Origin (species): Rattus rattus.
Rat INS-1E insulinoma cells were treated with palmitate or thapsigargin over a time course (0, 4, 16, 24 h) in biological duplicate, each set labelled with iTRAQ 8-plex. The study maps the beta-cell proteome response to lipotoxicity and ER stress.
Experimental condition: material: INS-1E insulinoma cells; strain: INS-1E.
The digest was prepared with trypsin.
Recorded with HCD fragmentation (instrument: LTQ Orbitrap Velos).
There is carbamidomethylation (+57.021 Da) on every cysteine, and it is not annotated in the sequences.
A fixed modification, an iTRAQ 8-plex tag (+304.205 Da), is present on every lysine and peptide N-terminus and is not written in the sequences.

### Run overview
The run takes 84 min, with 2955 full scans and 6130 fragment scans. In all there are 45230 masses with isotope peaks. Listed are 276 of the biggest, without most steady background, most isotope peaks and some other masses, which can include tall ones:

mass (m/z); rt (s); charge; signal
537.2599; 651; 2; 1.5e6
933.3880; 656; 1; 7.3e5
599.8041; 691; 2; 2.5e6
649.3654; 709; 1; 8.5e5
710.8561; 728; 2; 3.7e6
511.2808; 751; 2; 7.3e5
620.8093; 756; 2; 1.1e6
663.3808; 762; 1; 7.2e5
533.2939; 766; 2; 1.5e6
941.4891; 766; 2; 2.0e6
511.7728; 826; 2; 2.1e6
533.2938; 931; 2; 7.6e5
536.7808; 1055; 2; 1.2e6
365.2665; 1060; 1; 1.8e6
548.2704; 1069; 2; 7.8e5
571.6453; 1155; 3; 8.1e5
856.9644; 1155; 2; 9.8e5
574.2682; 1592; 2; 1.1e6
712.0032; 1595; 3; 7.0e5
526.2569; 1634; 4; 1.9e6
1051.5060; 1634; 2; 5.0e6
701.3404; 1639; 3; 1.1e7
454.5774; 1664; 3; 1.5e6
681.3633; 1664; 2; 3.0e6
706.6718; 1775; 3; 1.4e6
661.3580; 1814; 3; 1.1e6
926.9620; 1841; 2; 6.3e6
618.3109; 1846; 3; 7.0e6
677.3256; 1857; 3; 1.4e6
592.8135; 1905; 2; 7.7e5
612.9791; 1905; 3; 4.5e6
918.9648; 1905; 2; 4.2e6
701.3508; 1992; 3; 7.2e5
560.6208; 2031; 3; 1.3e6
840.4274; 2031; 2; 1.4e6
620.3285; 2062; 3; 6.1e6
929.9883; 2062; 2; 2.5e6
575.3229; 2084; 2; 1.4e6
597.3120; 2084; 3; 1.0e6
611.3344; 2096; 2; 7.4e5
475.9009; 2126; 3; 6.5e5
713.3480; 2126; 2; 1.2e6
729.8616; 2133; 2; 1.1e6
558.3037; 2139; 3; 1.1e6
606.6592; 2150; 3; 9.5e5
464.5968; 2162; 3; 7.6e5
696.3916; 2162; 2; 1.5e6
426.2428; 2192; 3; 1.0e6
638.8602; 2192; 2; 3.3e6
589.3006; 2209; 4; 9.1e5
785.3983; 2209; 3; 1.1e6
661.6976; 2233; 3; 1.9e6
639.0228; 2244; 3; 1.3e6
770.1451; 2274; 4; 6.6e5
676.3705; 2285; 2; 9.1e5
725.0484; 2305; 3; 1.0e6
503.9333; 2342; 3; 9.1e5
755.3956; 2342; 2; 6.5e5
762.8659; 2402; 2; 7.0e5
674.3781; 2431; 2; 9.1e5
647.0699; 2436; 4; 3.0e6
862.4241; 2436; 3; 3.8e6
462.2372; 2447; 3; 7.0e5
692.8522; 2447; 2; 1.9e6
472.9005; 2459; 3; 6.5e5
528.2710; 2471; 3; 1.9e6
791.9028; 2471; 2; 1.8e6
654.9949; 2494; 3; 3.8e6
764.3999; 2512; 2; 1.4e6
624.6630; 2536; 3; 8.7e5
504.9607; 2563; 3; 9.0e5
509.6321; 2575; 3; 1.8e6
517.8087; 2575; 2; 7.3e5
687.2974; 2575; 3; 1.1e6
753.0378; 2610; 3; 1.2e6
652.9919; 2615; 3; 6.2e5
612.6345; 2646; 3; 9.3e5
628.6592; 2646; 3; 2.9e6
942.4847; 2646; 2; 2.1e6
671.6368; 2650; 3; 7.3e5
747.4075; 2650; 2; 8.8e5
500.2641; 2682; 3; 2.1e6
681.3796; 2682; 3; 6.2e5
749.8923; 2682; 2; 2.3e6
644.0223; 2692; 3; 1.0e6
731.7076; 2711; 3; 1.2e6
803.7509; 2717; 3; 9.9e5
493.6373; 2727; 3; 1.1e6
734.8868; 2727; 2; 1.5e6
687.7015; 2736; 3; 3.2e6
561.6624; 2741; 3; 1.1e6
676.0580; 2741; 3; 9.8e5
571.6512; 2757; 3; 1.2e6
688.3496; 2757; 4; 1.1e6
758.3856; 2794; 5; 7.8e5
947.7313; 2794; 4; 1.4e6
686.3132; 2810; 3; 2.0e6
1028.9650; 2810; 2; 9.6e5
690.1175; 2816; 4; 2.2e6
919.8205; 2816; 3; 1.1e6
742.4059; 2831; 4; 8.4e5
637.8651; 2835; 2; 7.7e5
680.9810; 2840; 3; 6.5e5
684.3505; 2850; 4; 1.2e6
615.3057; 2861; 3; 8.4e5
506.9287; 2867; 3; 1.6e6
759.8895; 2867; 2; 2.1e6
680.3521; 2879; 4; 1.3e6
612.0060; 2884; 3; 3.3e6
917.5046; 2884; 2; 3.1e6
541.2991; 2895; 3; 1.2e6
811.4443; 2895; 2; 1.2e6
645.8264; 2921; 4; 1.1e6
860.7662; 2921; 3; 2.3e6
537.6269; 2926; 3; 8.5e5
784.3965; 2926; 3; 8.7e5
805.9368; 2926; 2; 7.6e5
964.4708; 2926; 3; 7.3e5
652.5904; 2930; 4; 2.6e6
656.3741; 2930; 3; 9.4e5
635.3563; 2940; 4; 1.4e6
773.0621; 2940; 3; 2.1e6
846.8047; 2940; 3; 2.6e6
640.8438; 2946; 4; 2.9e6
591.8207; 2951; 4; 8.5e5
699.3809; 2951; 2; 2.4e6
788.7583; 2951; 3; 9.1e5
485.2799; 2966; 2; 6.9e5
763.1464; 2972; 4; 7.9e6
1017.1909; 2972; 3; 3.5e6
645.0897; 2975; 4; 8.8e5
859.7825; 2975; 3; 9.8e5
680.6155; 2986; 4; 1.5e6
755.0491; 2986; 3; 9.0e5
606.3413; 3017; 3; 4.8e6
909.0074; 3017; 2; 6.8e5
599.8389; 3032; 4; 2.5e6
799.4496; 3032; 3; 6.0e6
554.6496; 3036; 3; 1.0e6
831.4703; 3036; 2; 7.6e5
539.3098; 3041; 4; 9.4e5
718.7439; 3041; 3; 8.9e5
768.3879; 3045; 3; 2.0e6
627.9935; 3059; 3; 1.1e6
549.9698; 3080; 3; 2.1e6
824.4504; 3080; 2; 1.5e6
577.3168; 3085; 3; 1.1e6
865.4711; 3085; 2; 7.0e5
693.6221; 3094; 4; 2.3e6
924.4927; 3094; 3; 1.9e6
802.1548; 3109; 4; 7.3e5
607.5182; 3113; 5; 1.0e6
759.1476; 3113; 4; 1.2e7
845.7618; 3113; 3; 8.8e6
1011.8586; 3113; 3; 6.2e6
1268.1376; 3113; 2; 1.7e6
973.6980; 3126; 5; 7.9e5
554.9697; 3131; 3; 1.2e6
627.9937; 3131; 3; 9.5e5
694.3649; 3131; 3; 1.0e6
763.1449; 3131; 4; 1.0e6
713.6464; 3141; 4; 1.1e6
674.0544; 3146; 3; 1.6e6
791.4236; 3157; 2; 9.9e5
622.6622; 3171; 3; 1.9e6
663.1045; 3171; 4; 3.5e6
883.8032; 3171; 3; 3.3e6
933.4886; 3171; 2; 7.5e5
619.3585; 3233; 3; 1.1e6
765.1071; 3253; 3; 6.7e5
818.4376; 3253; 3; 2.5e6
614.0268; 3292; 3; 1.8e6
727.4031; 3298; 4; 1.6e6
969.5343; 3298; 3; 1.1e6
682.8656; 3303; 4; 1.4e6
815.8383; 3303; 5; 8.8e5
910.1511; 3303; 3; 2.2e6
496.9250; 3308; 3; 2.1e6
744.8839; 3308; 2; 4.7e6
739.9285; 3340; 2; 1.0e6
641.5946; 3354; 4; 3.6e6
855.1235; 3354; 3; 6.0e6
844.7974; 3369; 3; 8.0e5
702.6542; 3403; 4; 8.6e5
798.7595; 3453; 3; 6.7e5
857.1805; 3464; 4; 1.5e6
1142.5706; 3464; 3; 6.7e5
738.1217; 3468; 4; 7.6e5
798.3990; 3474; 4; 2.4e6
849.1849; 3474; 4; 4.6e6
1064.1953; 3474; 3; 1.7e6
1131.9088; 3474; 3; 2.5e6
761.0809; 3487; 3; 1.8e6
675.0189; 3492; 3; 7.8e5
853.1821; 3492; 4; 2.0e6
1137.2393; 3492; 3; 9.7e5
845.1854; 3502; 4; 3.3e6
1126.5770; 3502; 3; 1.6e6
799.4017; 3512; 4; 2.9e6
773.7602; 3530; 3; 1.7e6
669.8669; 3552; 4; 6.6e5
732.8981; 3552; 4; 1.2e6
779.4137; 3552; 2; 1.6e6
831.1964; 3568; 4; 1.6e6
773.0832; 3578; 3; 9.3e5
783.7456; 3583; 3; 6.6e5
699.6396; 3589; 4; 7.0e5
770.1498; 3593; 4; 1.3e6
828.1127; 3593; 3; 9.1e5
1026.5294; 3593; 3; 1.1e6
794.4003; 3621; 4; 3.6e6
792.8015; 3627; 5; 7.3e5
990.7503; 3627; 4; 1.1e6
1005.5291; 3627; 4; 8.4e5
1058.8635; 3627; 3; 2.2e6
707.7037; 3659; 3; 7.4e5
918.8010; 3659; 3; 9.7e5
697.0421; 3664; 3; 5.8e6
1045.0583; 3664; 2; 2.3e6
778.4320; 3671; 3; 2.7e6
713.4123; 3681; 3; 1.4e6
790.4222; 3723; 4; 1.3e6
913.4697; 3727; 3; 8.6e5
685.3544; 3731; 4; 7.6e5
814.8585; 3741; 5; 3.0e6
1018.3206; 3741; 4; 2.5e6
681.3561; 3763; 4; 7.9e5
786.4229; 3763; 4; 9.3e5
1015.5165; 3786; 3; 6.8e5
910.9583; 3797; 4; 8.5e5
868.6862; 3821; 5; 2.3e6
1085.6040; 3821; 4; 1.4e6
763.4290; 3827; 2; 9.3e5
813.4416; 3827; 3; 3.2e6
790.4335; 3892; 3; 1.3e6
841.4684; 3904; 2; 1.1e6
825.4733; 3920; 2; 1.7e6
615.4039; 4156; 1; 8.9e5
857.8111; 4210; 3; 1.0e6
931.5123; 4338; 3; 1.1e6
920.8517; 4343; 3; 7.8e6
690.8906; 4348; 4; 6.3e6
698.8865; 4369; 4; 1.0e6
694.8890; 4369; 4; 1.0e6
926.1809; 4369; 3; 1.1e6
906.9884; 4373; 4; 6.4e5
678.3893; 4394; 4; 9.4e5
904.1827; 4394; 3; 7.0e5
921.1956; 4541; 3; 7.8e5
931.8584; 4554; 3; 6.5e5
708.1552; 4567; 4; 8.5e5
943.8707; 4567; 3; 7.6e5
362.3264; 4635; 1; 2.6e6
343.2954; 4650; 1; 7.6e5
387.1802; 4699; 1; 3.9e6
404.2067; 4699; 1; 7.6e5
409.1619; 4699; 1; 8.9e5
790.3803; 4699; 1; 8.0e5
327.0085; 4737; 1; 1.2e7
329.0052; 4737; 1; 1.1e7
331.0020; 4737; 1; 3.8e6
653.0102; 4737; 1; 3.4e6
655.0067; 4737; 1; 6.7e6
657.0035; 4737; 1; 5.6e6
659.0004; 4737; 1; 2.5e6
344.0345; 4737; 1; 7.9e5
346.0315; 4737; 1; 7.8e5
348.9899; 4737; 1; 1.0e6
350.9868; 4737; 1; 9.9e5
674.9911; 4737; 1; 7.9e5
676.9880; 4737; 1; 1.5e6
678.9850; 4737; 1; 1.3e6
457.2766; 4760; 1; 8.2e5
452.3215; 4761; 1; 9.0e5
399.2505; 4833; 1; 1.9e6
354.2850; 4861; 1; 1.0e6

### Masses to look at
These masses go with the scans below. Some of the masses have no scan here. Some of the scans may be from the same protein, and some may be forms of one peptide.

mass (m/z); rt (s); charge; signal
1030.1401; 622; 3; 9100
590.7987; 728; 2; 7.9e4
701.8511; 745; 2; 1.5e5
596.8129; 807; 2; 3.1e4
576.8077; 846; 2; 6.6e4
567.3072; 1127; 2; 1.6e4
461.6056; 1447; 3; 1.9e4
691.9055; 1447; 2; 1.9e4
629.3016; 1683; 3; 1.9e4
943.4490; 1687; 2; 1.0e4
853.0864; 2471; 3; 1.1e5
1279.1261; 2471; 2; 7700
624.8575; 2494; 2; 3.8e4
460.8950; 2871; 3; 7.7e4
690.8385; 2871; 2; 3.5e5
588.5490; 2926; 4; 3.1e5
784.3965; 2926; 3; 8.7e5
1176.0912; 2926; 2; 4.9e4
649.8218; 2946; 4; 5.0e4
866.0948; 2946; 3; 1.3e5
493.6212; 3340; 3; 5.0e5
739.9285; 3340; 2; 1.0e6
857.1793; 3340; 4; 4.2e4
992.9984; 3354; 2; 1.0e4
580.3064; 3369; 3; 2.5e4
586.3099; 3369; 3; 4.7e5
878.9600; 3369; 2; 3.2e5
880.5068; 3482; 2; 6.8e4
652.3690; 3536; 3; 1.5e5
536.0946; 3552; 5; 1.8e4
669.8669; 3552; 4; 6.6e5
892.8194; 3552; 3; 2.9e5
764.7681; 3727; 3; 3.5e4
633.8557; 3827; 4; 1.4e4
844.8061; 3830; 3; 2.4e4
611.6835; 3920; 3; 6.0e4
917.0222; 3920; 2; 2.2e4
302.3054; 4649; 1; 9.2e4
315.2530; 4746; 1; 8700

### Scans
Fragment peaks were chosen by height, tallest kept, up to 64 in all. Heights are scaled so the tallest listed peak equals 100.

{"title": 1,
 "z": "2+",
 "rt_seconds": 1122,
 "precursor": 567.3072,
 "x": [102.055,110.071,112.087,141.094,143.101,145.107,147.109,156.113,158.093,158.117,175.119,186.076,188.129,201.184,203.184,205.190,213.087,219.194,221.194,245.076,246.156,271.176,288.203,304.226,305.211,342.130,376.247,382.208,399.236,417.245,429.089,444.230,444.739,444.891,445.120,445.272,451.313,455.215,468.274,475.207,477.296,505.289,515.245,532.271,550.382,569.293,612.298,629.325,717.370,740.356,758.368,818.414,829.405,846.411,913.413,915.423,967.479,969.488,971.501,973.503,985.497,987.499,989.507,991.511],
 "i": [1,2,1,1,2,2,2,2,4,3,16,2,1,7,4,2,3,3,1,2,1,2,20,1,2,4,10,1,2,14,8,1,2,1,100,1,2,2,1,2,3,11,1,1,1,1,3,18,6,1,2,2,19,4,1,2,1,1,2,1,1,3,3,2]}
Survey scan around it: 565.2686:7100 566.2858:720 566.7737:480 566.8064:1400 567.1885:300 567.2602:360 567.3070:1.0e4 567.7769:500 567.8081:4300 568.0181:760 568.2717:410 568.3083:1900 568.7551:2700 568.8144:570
Assignment: AEPDELR, 99%
Source protein: C2 calcium-dependent domain containing 2 (C2cd2, A6IQH6, Rattus norvegicus)
Ion assignments: {"288.203": "y2+", "629.325": "y5+", "175.119": "y1+", "417.245": "y3+", "505.289": "b2+", "376.247": "b1+", "717.370": "b4+", "342.130": "int. EPD", "158.093": "y1-NH3+", "846.411": "b5+", "477.296": "a2+", "612.298": "y5-NH3+", "758.368": "y6+", "271.176": "y2-NH3+", "399.236": "y3-H2O+", "455.215": "int. PDEL", "305.211": "tag ion", "818.414": "a5+", "112.087": "immonium R-NH3", "740.356": "y6-H2O+", "515.245": "y4-NH3+", "102.055": "immonium E", "532.271": "y4+"}

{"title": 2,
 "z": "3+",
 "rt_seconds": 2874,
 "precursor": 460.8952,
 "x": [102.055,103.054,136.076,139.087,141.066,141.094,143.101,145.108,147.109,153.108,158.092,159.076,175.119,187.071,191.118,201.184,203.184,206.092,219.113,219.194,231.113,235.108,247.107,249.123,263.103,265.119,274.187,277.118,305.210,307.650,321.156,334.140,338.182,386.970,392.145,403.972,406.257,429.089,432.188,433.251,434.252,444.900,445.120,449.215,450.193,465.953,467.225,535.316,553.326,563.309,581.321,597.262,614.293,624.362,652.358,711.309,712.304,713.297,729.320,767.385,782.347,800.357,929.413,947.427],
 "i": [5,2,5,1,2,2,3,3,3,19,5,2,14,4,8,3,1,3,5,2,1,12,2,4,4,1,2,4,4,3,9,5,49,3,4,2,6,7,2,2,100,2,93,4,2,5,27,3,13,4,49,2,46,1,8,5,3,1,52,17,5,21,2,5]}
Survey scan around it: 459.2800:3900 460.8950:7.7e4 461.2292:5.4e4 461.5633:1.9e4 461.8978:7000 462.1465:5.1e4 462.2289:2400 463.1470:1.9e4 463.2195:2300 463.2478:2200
Assignment: EFADFEYR, 99%
Source protein: LSM14A mRNA processing body assembly factor (Lsm14a, A0A0G2JUK2, Rattus norvegicus)
Ion assignments: {"434.252": "b1+", "729.320": "y5+", "338.182": "y2+", "581.321": "b2+", "614.293": "y4+", "467.225": "y3+", "800.357": "y6+", "767.385": "b4+", "175.119": "y1+", "553.326": "a2+", "235.108": "int. DF-CO", "321.156": "y2-NH3+", "191.118": "int. FA-CO", "652.358": "b3+", "406.257": "a1+", "158.092": "y1-NH3+", "102.055": "immonium E", "711.309": "y5-H2O+", "334.140": "int. FAD", "947.427": "y7+", "782.347": "y6-H2O+", "136.076": "immonium Y", "219.113": "int. FA", "449.215": "y3-H2O+", "263.103": "int. DF", "305.210": "tag ion", "563.309": "b2-H2O+", "187.071": "int. AD", "392.145": "int. DFE", "277.118": "int. FE", "249.123": "int. FE-CO", "712.304": "y5-H2O+ 13C", "307.650": "y4++", "159.076": "int. AD-CO", "597.262": "y4-NH3+", "929.413": "y7-H2O+", "624.362": "a3+", "713.297": "y5-H2O+ 13C2"}

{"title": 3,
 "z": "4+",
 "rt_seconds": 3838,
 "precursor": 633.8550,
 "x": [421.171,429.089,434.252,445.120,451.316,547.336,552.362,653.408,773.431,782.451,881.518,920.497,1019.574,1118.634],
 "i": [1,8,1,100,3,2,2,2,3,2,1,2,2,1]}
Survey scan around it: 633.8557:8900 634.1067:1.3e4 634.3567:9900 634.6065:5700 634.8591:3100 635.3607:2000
Assignment: ELPEFVVYQEIVETTK, 99%
Source protein: DEAH-box helicase 37 (Dhx37, A0ABK0LZ73, Rattus norvegicus)
Ion assignments: {"773.431": "b4+", "451.316": "y1+", "547.336": "b2+", "920.497": "b5+", "782.451": "y4+", "653.408": "y3+", "552.362": "y2+", "1019.574": "b6+", "881.518": "y5+", "1118.634": "b7+", "434.252": "b1+"}

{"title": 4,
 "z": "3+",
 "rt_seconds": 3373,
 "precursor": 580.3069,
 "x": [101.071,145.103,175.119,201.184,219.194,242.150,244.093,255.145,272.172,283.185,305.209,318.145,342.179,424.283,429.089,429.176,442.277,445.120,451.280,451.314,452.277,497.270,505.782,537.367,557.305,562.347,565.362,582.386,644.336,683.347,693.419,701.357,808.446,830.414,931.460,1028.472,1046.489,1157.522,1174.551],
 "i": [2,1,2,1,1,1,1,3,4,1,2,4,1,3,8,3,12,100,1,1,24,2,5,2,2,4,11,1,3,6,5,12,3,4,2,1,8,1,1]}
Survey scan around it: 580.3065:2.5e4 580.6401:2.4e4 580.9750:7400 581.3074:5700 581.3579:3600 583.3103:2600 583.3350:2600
Assignment: no reliable match

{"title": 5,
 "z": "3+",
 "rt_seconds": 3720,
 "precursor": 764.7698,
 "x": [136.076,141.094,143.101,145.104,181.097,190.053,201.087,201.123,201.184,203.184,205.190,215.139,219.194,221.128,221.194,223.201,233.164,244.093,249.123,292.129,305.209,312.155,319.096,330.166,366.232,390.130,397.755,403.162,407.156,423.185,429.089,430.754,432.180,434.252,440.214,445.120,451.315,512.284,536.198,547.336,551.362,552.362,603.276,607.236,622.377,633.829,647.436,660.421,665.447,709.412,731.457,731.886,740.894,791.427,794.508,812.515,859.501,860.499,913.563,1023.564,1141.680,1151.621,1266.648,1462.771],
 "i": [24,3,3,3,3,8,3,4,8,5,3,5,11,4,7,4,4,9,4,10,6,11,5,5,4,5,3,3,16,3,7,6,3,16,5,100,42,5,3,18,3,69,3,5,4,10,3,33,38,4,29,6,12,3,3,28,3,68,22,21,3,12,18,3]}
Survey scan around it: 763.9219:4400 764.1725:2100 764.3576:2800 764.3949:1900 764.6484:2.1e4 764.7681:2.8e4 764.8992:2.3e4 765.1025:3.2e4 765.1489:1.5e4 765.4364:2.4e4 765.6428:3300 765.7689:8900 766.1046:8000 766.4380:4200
Assignment: ELLAEYQDLTFLTK, 99%
Source protein: Calcium and integrin-binding protein 1 (Cib1, Q9R010, Rattus norvegicus)
Ion assignments: {"552.362": "y2+", "860.499": "b5+", "451.315": "y1+", "665.447": "y3+", "660.421": "b3+", "731.457": "b4+", "812.515": "y4+", "136.076": "immonium Y", "913.563": "y5+", "1023.564": "b6+", "547.336": "b2+", "1266.648": "b8+", "407.156": "int. YQD", "434.252": "b1+", "1151.621": "b7+", "312.155": "int. DLT-H2O", "292.129": "int. YQ", "244.093": "int. QD", "305.209": "tag ion", "215.139": "int. LT", "330.166": "int. DLT", "221.128": "int. TF-CO", "249.123": "int. TF", "647.436": "y3-H2O+", "536.198": "int. EYQD", "1462.771": "b10-H2O+", "1141.680": "y7+", "397.755": "y4-H2O++", "201.087": "int. AE", "794.508": "y4-H2O+"}

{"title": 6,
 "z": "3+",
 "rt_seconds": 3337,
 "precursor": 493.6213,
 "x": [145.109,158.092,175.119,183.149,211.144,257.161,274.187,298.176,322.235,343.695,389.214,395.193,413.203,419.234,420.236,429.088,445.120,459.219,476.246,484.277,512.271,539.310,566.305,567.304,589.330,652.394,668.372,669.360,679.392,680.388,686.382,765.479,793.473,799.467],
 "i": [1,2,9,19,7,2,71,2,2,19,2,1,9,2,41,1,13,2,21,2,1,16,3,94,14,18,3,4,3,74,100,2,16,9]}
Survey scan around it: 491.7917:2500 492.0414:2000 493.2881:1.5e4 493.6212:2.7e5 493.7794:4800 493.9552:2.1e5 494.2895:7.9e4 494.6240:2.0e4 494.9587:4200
Assignment: DFILPISDVR, 99%
Source protein: Monofunctional C1-tetrahydrofolate synthase, mitochondrial (Mthfd1l, B2GUZ3, Rattus norvegicus)
Ion assignments: {"686.382": "y6+", "567.304": "b2+", "680.388": "b3+", "274.187": "y2+", "420.236": "b1+", "476.246": "y4+", "343.695": "y6++", "183.149": "int. LP-CO", "652.394": "a3+", "539.310": "a2+", "793.473": "b4+", "589.330": "y5+", "413.203": "int. PISD", "175.119": "y1+", "799.467": "y7+", "211.144": "int. LP", "669.360": "y6-NH3+", "668.372": "y6-H2O+", "257.161": "y2-NH3+", "298.176": "int. PIS", "389.214": "y3+", "765.479": "a4+", "459.219": "y4-NH3+", "158.092": "y1-NH3+", "512.271": "int. PISDV"}

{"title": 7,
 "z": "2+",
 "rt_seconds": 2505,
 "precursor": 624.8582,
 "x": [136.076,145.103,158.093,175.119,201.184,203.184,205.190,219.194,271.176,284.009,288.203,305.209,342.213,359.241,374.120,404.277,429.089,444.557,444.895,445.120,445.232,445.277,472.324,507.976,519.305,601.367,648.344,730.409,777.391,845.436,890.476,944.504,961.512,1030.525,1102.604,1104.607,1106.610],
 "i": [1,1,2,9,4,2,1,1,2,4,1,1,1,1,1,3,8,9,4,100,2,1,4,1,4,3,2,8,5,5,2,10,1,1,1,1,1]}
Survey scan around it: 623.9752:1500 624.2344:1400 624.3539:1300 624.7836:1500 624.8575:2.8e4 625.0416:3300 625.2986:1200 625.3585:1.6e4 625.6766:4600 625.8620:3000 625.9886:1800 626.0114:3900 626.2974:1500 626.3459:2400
Assignment: VDEEIALR, 99%
Source protein: Serine/threonine-protein phosphatase 2B catalytic subunit beta isoform (Ppp3cb, P20651, Rattus norvegicus)
Ion assignments: {"175.119": "y1+", "730.409": "y6+", "777.391": "b4+", "845.436": "y7+", "472.324": "y4+", "519.305": "b2+", "601.367": "y5+", "404.277": "b1+", "648.344": "b3+", "158.093": "y1-NH3+", "890.476": "b5+", "271.176": "y2-NH3+", "359.241": "y3+", "342.213": "y3-NH3+", "961.512": "b6+", "374.120": "int. DEE", "305.209": "tag ion", "288.203": "y2+"}

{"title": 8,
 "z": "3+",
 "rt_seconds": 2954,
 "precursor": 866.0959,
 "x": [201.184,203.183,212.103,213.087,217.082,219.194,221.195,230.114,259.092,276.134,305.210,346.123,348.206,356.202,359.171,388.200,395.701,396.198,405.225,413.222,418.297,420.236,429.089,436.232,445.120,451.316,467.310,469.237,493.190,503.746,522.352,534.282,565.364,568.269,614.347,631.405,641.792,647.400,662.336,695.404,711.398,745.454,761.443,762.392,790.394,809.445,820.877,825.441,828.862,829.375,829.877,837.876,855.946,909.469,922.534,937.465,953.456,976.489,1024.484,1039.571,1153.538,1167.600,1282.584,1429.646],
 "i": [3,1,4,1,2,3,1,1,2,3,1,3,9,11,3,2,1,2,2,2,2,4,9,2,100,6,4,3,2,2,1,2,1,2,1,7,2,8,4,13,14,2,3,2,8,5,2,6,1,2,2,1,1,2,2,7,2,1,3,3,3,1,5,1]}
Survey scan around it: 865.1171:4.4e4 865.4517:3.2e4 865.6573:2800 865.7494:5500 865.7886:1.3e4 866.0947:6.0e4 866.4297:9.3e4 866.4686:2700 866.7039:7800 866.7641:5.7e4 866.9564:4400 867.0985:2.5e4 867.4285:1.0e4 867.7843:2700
Assignment: DGGQQFSEEFQTLNPM[+31.9898]K, 90%
Source protein: Maleylacetoacetate isomerase (Gstz1, P57113, Rattus norvegicus)
Ion assignments: {"711.398": "y3+", "356.202": "y3++", "790.394": "b5+", "937.465": "b6+", "825.441": "y4+", "451.316": "y1+", "1282.584": "b9+", "662.336": "b4+", "420.236": "b1+", "1153.538": "b8+", "1024.484": "b7+", "346.123": "int. SEE", "1039.571": "y6+", "909.469": "a6+", "413.222": "y4++", "493.190": "int. FSEE", "762.392": "a5+", "534.282": "b3+", "305.210": "tag ion", "614.347": "y2+", "1429.646": "b10+"}

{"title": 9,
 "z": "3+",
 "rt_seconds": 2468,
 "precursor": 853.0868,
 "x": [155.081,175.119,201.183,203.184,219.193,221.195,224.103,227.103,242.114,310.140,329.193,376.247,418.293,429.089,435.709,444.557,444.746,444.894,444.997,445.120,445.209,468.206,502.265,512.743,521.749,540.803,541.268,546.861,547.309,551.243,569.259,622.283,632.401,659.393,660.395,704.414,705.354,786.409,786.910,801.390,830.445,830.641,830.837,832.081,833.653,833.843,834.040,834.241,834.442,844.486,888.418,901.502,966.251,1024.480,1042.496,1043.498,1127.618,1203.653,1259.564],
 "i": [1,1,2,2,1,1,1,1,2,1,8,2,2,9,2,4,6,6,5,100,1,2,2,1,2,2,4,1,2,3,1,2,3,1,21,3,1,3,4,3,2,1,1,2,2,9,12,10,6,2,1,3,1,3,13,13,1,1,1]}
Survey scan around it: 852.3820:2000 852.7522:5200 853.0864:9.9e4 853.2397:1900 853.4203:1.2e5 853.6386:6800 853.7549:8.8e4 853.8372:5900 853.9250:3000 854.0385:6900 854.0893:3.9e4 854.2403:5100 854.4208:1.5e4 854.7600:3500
Assignment: ANGLPSGPETASEPGSPYPDGPR, 99%
Source protein: Pleckstrin homology domain containing A6 (Plekha6, A0A8I6AI30, Rattus norvegicus)
Ion assignments: {"660.395": "b4+", "1043.498": "y10+ 13C", "1042.496": "y10+", "329.193": "y3+", "541.268": "y5+", "1024.480": "y10-H2O+", "801.390": "y7+", "901.502": "b7+", "632.401": "a4+", "435.709": "y8-H2O++", "242.114": "int. PSG", "521.749": "y10++", "844.486": "b6+", "547.309": "b3+", "468.206": "int. PSGPE", "376.247": "b1+", "569.259": "int. PSGPET", "888.418": "y8+", "224.103": "int. PSG-H2O", "445.209": "int. SPYP", "175.119": "y1+", "1127.618": "b9+", "512.743": "y10-H2O++"}

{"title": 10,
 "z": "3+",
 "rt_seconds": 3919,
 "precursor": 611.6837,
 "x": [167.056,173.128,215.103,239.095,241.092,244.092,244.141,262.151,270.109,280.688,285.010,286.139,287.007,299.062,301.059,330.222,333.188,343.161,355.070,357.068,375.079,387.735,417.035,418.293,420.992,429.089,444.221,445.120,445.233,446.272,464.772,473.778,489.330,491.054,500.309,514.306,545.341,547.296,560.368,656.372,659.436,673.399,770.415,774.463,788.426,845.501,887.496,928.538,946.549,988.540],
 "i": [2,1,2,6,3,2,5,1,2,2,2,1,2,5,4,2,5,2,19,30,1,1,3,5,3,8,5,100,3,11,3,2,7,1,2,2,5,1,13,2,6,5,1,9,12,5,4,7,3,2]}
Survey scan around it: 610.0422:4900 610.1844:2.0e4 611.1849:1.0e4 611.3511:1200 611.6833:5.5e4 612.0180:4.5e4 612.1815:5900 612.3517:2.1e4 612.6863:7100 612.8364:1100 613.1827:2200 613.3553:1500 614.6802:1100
Assignment: LAAVDATVN[+0.9840]QVLASR, 98%
Source protein: Protein disulfide-isomerase A6 (Pdia6, Q63081, Rattus norvegicus)
Ion assignments: {"560.368": "b3+", "788.426": "y7+", "446.272": "y4+", "774.463": "b5+", "928.538": "b7-H2O+", "489.330": "b2+", "659.436": "b4+", "418.293": "b1+", "333.188": "y3+", "673.399": "y6+", "545.341": "y5+", "845.501": "b6+", "244.141": "y2-H2O+", "887.496": "y8+", "946.549": "b7+", "988.540": "y9+", "656.372": "y6-NH3+", "343.161": "int. VN[+0.9840]Q", "286.139": "int. AVD", "770.415": "y7-H2O+", "262.151": "y2+"}

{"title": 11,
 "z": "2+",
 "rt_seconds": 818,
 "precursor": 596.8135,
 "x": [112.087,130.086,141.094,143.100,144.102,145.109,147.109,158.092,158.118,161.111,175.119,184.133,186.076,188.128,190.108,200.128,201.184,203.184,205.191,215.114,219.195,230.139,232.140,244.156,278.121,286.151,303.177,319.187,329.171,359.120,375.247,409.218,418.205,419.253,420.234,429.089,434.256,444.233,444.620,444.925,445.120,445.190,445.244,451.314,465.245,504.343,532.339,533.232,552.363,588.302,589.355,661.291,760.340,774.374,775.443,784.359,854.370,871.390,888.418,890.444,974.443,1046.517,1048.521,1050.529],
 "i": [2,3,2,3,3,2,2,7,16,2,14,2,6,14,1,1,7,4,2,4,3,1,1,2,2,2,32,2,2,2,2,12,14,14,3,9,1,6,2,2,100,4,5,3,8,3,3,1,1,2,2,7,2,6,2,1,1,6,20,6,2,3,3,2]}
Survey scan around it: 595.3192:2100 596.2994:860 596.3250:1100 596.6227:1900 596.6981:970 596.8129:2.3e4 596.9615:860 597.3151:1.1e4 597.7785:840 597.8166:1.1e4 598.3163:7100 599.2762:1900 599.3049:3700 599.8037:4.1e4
Assignment: NLGADDAGR, 99%
Source protein: Lethal(2) giant larvae protein homolog 1 (Llgl1, G3V6I1, Rattus norvegicus)
Ion assignments: {"303.177": "y3+", "419.253": "b1+", "175.119": "y1+", "418.205": "y4+", "661.291": "y7+", "158.092": "y1-NH3+", "774.374": "y8+", "890.444": "b6+", "215.114": "y2-NH3+", "532.339": "b2+", "504.343": "a2+", "112.087": "immonium R-NH3", "589.355": "b3+", "286.151": "y3-NH3+", "359.120": "int. GADD", "588.302": "prec-NH3++", "533.232": "y5+", "232.140": "y2+"}

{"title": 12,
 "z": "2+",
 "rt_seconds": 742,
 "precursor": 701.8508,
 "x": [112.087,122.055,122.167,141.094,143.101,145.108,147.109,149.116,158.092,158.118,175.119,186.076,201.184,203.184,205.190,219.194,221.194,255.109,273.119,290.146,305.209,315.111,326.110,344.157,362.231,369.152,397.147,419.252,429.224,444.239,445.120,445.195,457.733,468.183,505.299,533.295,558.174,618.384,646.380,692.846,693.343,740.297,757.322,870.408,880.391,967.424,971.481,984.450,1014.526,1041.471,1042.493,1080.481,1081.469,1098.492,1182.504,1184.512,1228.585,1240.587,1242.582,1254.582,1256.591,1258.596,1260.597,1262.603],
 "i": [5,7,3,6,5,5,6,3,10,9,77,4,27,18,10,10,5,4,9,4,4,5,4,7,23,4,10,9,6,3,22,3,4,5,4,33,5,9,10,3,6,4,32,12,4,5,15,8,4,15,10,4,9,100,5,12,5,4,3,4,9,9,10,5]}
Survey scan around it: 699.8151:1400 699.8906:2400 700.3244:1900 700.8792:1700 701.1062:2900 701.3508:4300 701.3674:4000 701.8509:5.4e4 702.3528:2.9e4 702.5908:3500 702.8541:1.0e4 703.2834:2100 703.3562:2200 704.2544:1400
Assignment: GGNIGD[-18.0106]GGGAADR, 85%
Source protein: Transitional endoplasmic reticulum ATPase (Vcp, P46462, Rattus norvegicus)
Ion assignments: {"175.119": "y1+", "533.295": "b3+", "757.322": "y9+", "362.231": "b1+", "971.481": "b9+", "1041.471": "y12+", "870.408": "y10+", "158.092": "y1-NH3+", "646.380": "b4+", "419.252": "b2+", "618.384": "a4+", "273.119": "y2-NH3+", "984.450": "y11+", "344.157": "y3-NH3+", "693.343": "prec-NH3++", "1228.585": "b12+", "112.087": "immonium R-NH3", "967.424": "y11-NH3+", "505.299": "a3+", "305.209": "tag ion", "740.297": "y9-NH3+", "290.146": "y2+", "692.846": "prec-H2O++"}

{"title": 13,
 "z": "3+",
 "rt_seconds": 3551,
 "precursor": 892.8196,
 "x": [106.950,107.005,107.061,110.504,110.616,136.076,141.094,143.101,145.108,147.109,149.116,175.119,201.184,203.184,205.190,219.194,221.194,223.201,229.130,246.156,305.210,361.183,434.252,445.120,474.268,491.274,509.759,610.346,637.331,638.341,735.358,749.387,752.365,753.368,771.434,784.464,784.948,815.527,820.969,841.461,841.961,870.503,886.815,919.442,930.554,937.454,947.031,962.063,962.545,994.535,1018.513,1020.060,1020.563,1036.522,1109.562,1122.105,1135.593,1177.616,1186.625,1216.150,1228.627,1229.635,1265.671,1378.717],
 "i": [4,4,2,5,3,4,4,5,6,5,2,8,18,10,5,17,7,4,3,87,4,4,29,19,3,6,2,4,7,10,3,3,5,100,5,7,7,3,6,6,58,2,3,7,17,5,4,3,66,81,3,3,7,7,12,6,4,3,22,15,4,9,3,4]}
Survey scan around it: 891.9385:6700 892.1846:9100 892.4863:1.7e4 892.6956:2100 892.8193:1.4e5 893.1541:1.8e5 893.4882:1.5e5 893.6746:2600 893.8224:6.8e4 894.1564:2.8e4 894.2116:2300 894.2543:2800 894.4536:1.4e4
Assignment: EGFDPSVVKDPLFYLDAR, 99%
Source protein: Arachidonate--CoA ligase (Slc27a4, A6JTS4, Rattus norvegicus)
Ion assignments: {"753.368": "b4+", "246.156": "y2+", "994.535": "y8+", "962.545": "y14++", "841.961": "b10++", "434.252": "b1+", "930.554": "int. PSVVKD", "1216.150": "b16++", "1109.562": "y9+", "638.341": "b3+", "175.119": "y1+", "1036.522": "b7+", "919.442": "b6-H2O+", "637.331": "y5+", "1020.563": "b13++", "820.969": "y11++", "1122.105": "y17++", "491.274": "b2+", "771.434": "y10++", "937.454": "b6+", "305.210": "tag ion", "947.031": "b12++", "136.076": "immonium Y", "1135.593": "b8+", "361.183": "y3+", "610.346": "a3+", "886.815": "prec-H2O+++", "1018.513": "b7-H2O+", "474.268": "y4+", "735.358": "b4-H2O+", "815.527": "int. PSVVK", "1020.060": "y15++", "229.130": "y2-NH3+", "749.387": "int. PLFYLD", "870.503": "y12++"}

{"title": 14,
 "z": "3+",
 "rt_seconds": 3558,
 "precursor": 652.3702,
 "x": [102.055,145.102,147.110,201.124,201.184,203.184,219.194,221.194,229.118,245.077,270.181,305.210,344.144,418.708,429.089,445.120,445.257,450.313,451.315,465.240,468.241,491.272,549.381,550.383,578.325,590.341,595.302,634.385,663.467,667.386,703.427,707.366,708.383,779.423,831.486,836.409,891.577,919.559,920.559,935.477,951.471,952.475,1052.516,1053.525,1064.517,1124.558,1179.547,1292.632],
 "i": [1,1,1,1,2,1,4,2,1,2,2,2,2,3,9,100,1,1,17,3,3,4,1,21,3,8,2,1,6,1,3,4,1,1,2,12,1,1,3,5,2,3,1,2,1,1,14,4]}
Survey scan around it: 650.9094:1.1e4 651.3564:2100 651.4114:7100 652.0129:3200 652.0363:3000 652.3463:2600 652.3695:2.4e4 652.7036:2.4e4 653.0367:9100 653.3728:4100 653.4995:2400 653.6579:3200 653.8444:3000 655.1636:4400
Assignment: CLEEVEDLIVK, 99%
Source protein: 4-aminobutyrate aminotransferase, mitochondrial (Abat, P50554, Rattus norvegicus)
Ion assignments: {"550.383": "y2+", "451.315": "y1+", "1179.547": "b7+", "836.409": "b4+", "663.467": "y3+", "935.477": "b5+", "707.366": "b3+", "1292.632": "b8+", "578.325": "b2+", "465.240": "b1+", "305.210": "tag ion", "344.144": "int. VED", "102.055": "immonium E", "891.577": "y5+", "1064.517": "b6+"}

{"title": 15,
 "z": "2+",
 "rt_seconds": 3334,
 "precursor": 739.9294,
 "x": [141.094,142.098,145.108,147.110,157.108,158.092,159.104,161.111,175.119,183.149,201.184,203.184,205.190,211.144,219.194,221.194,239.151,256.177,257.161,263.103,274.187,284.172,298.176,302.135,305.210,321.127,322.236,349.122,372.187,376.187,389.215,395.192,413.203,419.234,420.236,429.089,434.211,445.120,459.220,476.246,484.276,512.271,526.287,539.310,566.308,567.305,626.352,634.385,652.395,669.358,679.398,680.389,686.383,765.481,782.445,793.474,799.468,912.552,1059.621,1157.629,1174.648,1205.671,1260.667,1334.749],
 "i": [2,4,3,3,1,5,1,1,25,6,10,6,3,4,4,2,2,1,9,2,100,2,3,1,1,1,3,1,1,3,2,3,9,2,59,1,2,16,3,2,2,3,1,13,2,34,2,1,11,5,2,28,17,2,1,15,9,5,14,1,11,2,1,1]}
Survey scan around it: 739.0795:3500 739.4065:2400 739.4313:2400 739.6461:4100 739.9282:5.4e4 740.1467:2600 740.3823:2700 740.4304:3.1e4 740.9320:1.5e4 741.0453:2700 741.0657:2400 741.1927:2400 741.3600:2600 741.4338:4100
The same neutral mass as scan 6, in a different charge state and at about the same time. Shared peaks include scan 6's b3+, b4+, y1+, y2+, y3+, y4+, y6+ and y7+.
Assignment: DFILPISDVR, 99%
Source protein: Monofunctional C1-tetrahydrofolate synthase, mitochondrial (Mthfd1l, B2GUZ3, Rattus norvegicus)
Ion assignments: {"274.187": "y2+", "420.236": "b1+", "567.305": "b2+", "680.389": "b3+", "175.119": "y1+", "686.383": "y6+", "793.474": "b4+", "1059.621": "y9+", "539.310": "a2+", "652.395": "a3+", "413.203": "int. PISD", "799.468": "y7+", "257.161": "y2-NH3+", "183.149": "int. LP-CO", "669.358": "y6-NH3+", "158.092": "y1-NH3+", "912.552": "y8+", "211.144": "int. LP", "298.176": "int. PIS", "512.271": "int. PISDV", "459.220": "y4-NH3+", "765.481": "a4+", "1205.671": "b8+", "476.246": "y4+", "389.215": "y3+", "256.177": "y2-H2O+", "372.187": "y3-NH3+", "782.445": "y7-NH3+", "302.135": "int. SDV", "305.210": "tag ion", "157.108": "y1-H2O+"}

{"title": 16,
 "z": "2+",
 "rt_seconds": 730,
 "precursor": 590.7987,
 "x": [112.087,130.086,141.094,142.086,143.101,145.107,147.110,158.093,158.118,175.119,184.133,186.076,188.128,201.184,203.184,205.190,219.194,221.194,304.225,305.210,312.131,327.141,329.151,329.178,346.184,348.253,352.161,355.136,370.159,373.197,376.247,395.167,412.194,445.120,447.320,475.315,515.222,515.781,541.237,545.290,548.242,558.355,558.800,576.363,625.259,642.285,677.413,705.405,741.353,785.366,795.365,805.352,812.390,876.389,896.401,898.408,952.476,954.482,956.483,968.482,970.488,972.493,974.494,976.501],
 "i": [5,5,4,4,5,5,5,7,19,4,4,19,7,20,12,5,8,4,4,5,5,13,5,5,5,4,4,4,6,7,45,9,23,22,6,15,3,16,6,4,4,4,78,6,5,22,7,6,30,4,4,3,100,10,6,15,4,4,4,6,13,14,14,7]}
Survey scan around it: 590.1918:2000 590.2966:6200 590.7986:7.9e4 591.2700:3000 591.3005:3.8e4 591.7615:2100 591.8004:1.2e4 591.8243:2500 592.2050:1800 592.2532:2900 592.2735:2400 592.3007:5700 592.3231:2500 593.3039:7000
Assignment: unidentified

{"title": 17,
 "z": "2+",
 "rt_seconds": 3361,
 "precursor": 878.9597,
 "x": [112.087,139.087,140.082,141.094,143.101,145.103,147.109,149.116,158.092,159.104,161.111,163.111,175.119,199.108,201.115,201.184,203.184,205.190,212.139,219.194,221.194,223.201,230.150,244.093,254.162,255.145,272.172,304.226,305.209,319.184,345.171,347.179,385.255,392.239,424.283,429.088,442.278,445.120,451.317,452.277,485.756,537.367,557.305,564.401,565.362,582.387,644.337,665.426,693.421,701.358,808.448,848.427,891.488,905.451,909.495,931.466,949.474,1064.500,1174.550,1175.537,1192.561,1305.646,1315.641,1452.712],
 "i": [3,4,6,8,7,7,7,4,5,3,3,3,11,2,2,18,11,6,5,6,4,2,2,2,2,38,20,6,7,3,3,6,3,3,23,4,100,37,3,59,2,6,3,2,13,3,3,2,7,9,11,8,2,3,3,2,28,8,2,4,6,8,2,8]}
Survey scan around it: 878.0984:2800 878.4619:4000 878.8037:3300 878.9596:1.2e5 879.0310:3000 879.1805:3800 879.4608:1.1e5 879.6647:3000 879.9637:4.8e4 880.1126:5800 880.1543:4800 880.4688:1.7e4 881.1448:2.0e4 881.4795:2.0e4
Assignment: FLQDTFGSDGLPR, 99%
Source protein: Alpha-mannosidase (Man2b1, F7FG85, Rattus norvegicus)
Ion assignments: {"442.278": "y4+", "452.277": "b1+", "255.145": "y2-NH3+", "949.474": "y9+", "424.283": "a1+", "272.172": "y2+", "565.362": "b2+", "808.448": "b4+", "175.119": "y1+", "701.358": "y7+", "1305.646": "y12+", "1064.500": "y10+", "848.427": "y8+", "693.421": "b3+", "305.209": "tag ion", "537.367": "a2+", "1192.561": "y11+", "158.092": "y1-NH3+", "1175.537": "y11-NH3+", "909.495": "b5+", "557.305": "y5+", "385.255": "y3+", "644.337": "y6+", "112.087": "immonium R-NH3", "1315.641": "b9+", "931.466": "y9-H2O+", "1174.550": "y11-H2O+", "891.488": "b5-H2O+", "665.426": "a3+", "244.093": "int. QD", "254.162": "y2-H2O+"}

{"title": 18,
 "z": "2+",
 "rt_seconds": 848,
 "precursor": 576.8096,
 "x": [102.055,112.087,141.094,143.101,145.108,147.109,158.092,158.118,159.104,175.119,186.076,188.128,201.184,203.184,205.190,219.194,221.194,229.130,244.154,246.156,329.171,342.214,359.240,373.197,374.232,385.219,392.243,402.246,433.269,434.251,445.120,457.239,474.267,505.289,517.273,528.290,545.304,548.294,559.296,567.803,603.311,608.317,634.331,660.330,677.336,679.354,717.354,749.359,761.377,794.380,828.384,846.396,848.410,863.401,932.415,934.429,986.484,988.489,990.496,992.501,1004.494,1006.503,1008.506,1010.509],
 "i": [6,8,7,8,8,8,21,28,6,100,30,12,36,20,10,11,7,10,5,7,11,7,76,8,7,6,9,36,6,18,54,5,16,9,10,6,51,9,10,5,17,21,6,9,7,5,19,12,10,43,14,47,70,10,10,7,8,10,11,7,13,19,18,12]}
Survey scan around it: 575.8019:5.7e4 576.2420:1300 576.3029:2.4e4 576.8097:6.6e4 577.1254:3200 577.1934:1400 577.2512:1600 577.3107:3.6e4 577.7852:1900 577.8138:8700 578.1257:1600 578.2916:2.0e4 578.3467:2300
Assignment: STDADLAR, 99%
Source protein: C-Maf-inducing protein (Cmip, A0A0G2JYB9, Rattus norvegicus)
Ion assignments: {"175.119": "y1+", "359.240": "y3+", "545.304": "y5+", "794.380": "b5+", "158.092": "y1-NH3+", "608.317": "b3+", "474.267": "y4+", "229.130": "y2-NH3+", "761.377": "y7+", "660.330": "y6+", "392.243": "b1+", "112.087": "immonium R-NH3", "342.214": "y3-NH3+", "246.156": "y2+", "457.239": "y4-NH3+", "679.354": "b4+", "567.803": "prec-H2O++"}

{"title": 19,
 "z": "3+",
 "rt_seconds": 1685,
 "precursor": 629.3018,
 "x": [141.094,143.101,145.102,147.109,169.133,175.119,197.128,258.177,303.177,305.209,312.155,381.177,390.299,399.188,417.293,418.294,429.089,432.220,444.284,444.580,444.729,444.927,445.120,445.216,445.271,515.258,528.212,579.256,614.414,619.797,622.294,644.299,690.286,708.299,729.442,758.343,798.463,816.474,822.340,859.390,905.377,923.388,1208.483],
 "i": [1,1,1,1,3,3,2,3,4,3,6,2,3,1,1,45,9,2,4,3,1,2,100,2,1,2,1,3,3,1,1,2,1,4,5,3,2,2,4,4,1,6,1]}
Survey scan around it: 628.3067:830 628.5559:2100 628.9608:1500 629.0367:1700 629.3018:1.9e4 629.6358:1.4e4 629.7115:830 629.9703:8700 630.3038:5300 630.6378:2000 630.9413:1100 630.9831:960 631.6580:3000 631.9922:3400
Assignment: IPVDSM[+15.9949]TNEM[+15.9949]EQR, 99%
Source protein: Integrator complex subunit 7 (Ints7, A0ABK0LTG8, Rattus norvegicus)
Ion assignments: {"418.294": "b1+", "312.155": "int. PVD", "923.388": "y7+", "729.442": "b4+", "822.340": "y6+", "303.177": "y2+", "708.299": "y5+", "859.390": "y7-CH4SO+", "390.299": "a1+", "305.209": "tag ion", "614.414": "b3+", "579.256": "y4+", "758.343": "y6-CH4SO+", "175.119": "y1+", "644.299": "y5-CH4SO+", "432.220": "y3+", "816.474": "b5+", "515.258": "y4-CH4SO+", "798.463": "b5-H2O+", "1208.483": "y10-CH4SO+", "690.286": "y5-H2O+", "399.188": "int. PVDS", "905.377": "y7-H2O+"}

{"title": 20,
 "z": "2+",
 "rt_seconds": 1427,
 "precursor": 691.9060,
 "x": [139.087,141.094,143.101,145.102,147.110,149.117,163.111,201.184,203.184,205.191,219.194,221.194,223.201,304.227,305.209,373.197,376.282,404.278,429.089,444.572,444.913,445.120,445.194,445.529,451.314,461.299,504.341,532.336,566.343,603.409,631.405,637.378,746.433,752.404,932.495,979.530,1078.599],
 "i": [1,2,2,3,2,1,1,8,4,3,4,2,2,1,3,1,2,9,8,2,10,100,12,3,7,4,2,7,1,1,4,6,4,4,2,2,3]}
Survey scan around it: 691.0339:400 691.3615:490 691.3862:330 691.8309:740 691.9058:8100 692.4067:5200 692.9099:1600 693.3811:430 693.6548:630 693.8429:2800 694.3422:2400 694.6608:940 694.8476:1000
Assignment: VGAVN[+0.9840]ADK, 99%
Source protein: Protein disulfide-isomerase A6 (Pdia6, Q63081, Rattus norvegicus)
Ion assignments: {"404.278": "b1+", "532.336": "b3+", "451.314": "y1+", "637.378": "y3+", "746.433": "b5+", "461.299": "b2+", "752.404": "y4+", "631.405": "b4+", "305.209": "tag ion", "979.530": "y7+", "376.282": "a1+", "932.495": "b7+", "504.341": "a3+", "566.343": "y2+", "603.409": "a4+"}

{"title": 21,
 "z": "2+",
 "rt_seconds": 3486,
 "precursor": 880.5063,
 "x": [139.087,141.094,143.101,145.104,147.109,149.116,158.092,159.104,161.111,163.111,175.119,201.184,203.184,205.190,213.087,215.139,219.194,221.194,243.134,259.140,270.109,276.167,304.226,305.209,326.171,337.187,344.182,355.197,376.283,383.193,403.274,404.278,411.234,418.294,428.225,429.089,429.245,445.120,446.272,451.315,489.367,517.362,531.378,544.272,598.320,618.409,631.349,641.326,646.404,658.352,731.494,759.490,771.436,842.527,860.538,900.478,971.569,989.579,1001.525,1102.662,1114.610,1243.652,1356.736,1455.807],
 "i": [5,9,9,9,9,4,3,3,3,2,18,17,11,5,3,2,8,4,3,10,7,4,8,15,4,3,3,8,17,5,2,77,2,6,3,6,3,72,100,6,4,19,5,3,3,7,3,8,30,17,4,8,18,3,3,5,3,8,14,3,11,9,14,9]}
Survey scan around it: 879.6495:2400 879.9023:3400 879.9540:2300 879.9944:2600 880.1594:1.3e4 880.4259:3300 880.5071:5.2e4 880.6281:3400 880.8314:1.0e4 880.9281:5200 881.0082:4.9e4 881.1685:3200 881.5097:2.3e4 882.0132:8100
Assignment: VLEITELPDGITR, 99%
Source protein: R3H domain containing 1 (R3hdm1, F1LNT3, Rattus norvegicus)
Ion assignments: {"446.272": "y4+", "404.278": "b1+", "646.404": "b3+", "517.362": "b2+", "771.436": "y7+", "175.119": "y1+", "376.283": "a1+", "658.352": "y6+", "305.209": "tag ion", "1001.525": "y9+", "1356.736": "y12+", "1114.610": "y10+", "259.140": "y2-NH3+", "1243.652": "y11+", "641.326": "y6-NH3+", "989.579": "b6+", "759.490": "b4+", "270.109": "int. PDG", "618.409": "a3+", "383.193": "int. LPDG", "900.478": "y8+", "489.367": "a2+", "326.171": "int. LPD", "731.494": "a4+", "276.167": "y2+", "213.087": "int. PD", "158.092": "y1-NH3+", "971.569": "b6-H2O+", "1102.662": "b7+", "842.527": "b5-H2O+", "860.538": "b5+", "243.134": "int. LE", "429.245": "y4-NH3+", "544.272": "y5-NH3+", "344.182": "int. EIT", "215.139": "int. IT"}

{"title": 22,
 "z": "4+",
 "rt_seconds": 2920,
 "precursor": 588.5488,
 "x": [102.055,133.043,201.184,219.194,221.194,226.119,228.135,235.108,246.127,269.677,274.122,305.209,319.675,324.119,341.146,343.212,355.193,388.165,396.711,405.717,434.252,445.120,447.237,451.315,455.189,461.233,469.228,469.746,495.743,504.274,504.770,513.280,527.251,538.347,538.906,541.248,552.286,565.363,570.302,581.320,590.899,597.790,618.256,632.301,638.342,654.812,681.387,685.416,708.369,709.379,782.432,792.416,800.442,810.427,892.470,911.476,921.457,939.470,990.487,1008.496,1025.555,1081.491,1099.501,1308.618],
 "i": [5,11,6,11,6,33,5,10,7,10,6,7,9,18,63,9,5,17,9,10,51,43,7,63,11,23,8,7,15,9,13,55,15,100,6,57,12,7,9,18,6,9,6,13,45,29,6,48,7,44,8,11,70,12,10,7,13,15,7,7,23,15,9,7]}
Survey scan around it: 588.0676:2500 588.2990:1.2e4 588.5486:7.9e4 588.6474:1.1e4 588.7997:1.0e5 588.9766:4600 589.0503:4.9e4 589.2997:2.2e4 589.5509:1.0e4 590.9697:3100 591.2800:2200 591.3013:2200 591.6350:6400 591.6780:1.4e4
Assignment: EFGATECINPQDFSK, 99%
Source protein: Alcohol dehydrogenase class-3 (Adh5, P12711, Rattus norvegicus)
Ion assignments: {"538.347": "y2+", "800.442": "y4+", "341.146": "int. PQD", "451.315": "y1+", "513.280": "y6++", "434.252": "b1+", "685.416": "y3+", "638.342": "b3+", "709.379": "b4+", "226.119": "int. PQ", "1025.555": "y6+", "581.320": "b2+", "388.165": "int. CIN", "1081.491": "b7-H2O+", "939.470": "b6+", "504.770": "y6-NH3++", "921.457": "b6-H2O+", "810.427": "b5+", "133.043": "immonium C(cam)", "455.189": "int. NPQD", "792.416": "b5-H2O+", "235.108": "int. FS", "269.677": "y2++", "1099.501": "b7+", "570.302": "y7++", "504.274": "y6-H2O++", "343.212": "y3++", "782.432": "y4-H2O+", "1308.618": "b9-H2O+", "246.127": "int. CI-CO", "911.476": "y5-NH3+", "305.209": "tag ion", "274.122": "int. CI", "681.387": "a4+", "228.135": "int. IN", "102.055": "immonium E"}

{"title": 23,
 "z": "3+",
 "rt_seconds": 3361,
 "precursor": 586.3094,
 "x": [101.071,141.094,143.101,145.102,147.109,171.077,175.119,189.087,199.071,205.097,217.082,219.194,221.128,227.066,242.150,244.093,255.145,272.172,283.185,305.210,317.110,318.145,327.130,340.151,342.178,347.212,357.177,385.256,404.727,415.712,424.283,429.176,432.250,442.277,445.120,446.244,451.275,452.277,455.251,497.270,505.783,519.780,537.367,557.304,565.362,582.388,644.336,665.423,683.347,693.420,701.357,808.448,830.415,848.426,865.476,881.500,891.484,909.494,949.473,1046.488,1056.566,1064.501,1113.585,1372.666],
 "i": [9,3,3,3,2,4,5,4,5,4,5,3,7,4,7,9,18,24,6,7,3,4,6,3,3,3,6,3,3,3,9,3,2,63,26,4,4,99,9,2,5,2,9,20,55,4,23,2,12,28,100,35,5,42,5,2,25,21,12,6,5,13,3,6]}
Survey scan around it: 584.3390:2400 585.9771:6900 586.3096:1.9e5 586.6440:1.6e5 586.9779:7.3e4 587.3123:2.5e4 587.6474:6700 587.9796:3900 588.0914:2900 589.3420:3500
The same neutral mass as scan 17, at another charge and at about the same time. The peaks in common include that scan's y3+, y4+, y5+, y6+, y7+, y8+, y9+ and y10+.
Assignment: FLQDTFGSDGLPR, 99%
Source protein: Alpha-mannosidase (Man2b1, F7FG85, Rattus norvegicus)
Ion assignments: {"701.357": "y7+", "452.277": "b1+", "442.277": "y4+", "565.362": "b2+", "848.426": "y8+", "808.448": "b4+", "693.420": "b3+", "891.484": "b5-H2O+", "272.172": "y2+", "644.336": "y6+", "909.494": "b5+", "557.304": "y5+", "255.145": "y2-NH3+", "1064.501": "y10+", "949.473": "y9+", "683.347": "y7-H2O+", "424.283": "a1+", "537.367": "a2+", "244.093": "int. QD", "101.071": "immonium Q", "305.210": "tag ion", "242.150": "int. LQ", "1046.488": "y10-H2O+", "1372.666": "b10+", "357.177": "int. LQD", "175.119": "y1+", "217.082": "int. DT", "1056.566": "b6+", "199.071": "int. DT-H2O", "830.415": "y8-H2O+", "189.087": "int. DT-CO", "205.097": "int. FG", "385.256": "y3+", "415.712": "y8-H2O++", "317.110": "int. GSDG", "342.178": "y7-H2O++", "1113.585": "b7+", "881.500": "a5+", "665.423": "a3+"}

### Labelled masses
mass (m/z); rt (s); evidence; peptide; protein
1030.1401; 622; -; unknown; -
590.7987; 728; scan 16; unknown; -
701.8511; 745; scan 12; GGNIGD[-18.0106]GGGAADR; Vcp
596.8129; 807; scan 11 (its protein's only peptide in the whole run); NLGADDAGR; Llgl1 (rests on one peptide)
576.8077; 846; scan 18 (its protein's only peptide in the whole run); STDADLAR; Cmip (rests on one peptide)
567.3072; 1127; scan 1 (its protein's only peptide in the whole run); AEPDELR; C2cd2 (rests on one peptide)
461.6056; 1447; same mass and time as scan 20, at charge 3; VGAVN[+0.9840]ADK; Pdia6
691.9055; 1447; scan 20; VGAVN[+0.9840]ADK; Pdia6
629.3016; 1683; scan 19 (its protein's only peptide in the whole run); IPVDSM[+15.9949]TNEM[+15.9949]EQR; Ints7 (rests on one peptide)
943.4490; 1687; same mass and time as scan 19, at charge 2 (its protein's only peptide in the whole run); IPVDSM[+15.9949]TNEM[+15.9949]EQR; Ints7 (rests on one peptide)
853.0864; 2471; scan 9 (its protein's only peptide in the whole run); ANGLPSGPETASEPGSPYPDGPR; Plekha6 (rests on one peptide)
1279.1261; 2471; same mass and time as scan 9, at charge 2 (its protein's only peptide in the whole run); ANGLPSGPETASEPGSPYPDGPR; Plekha6 (rests on one peptide)
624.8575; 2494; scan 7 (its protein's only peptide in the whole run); VDEEIALR; Ppp3cb (rests on one peptide)
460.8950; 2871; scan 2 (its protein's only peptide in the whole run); EFADFEYR; Lsm14a (rests on one peptide)
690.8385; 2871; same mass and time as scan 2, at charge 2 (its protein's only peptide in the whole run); EFADFEYR; Lsm14a (rests on one peptide)
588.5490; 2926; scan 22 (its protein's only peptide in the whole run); EFGATECINPQDFSK; Adh5 (rests on one peptide)
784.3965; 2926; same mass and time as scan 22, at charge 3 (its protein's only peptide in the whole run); EFGATECINPQDFSK; Adh5 (rests on one peptide)
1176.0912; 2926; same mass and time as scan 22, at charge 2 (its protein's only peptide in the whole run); EFGATECINPQDFSK; Adh5 (rests on one peptide)
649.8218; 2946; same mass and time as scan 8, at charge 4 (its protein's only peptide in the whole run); DGGQQFSEEFQTLNPM[+31.9898]K; Gstz1 (rests on one peptide)
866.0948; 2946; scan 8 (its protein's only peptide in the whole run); DGGQQFSEEFQTLNPM[+31.9898]K; Gstz1 (rests on one peptide)
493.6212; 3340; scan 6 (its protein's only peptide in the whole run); DFILPISDVR; Mthfd1l (rests on one peptide)
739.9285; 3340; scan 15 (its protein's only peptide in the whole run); DFILPISDVR; Mthfd1l (rests on one peptide)
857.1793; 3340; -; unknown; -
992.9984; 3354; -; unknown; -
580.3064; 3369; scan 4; unknown; -
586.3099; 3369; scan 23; FLQDTFGSDGLPR; Man2b1
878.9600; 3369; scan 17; FLQDTFGSDGLPR; Man2b1
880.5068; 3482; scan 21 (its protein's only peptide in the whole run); VLEITELPDGITR; R3hdm1 (rests on one peptide)
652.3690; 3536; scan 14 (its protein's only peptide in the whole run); CLEEVEDLIVK; Abat (rests on one peptide)
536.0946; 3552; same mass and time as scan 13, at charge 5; EGFDPSVVKDPLFYLDAR; Slc27a4
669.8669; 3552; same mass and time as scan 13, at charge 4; EGFDPSVVKDPLFYLDAR; Slc27a4
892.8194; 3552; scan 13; EGFDPSVVKDPLFYLDAR; Slc27a4
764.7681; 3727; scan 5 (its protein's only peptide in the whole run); ELLAEYQDLTFLTK; Cib1 (rests on one peptide)
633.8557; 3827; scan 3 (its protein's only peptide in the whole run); ELPEFVVYQEIVETTK; Dhx37 (rests on one peptide)
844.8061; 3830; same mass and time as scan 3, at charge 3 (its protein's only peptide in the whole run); ELPEFVVYQEIVETTK; Dhx37 (rests on one peptide)
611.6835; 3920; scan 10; LAAVDATVN[+0.9840]QVLASR; Pdia6
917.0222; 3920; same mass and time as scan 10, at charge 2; LAAVDATVN[+0.9840]QVLASR; Pdia6
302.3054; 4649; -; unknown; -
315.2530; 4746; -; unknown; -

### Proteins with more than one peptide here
- Scans 10 and 20: 2 peptides of Protein disulfide-isomerase A6 (Pdia6, Q63081, Rattus norvegicus). These scans cover residues 78-85 and 217-231 of its 440 residues.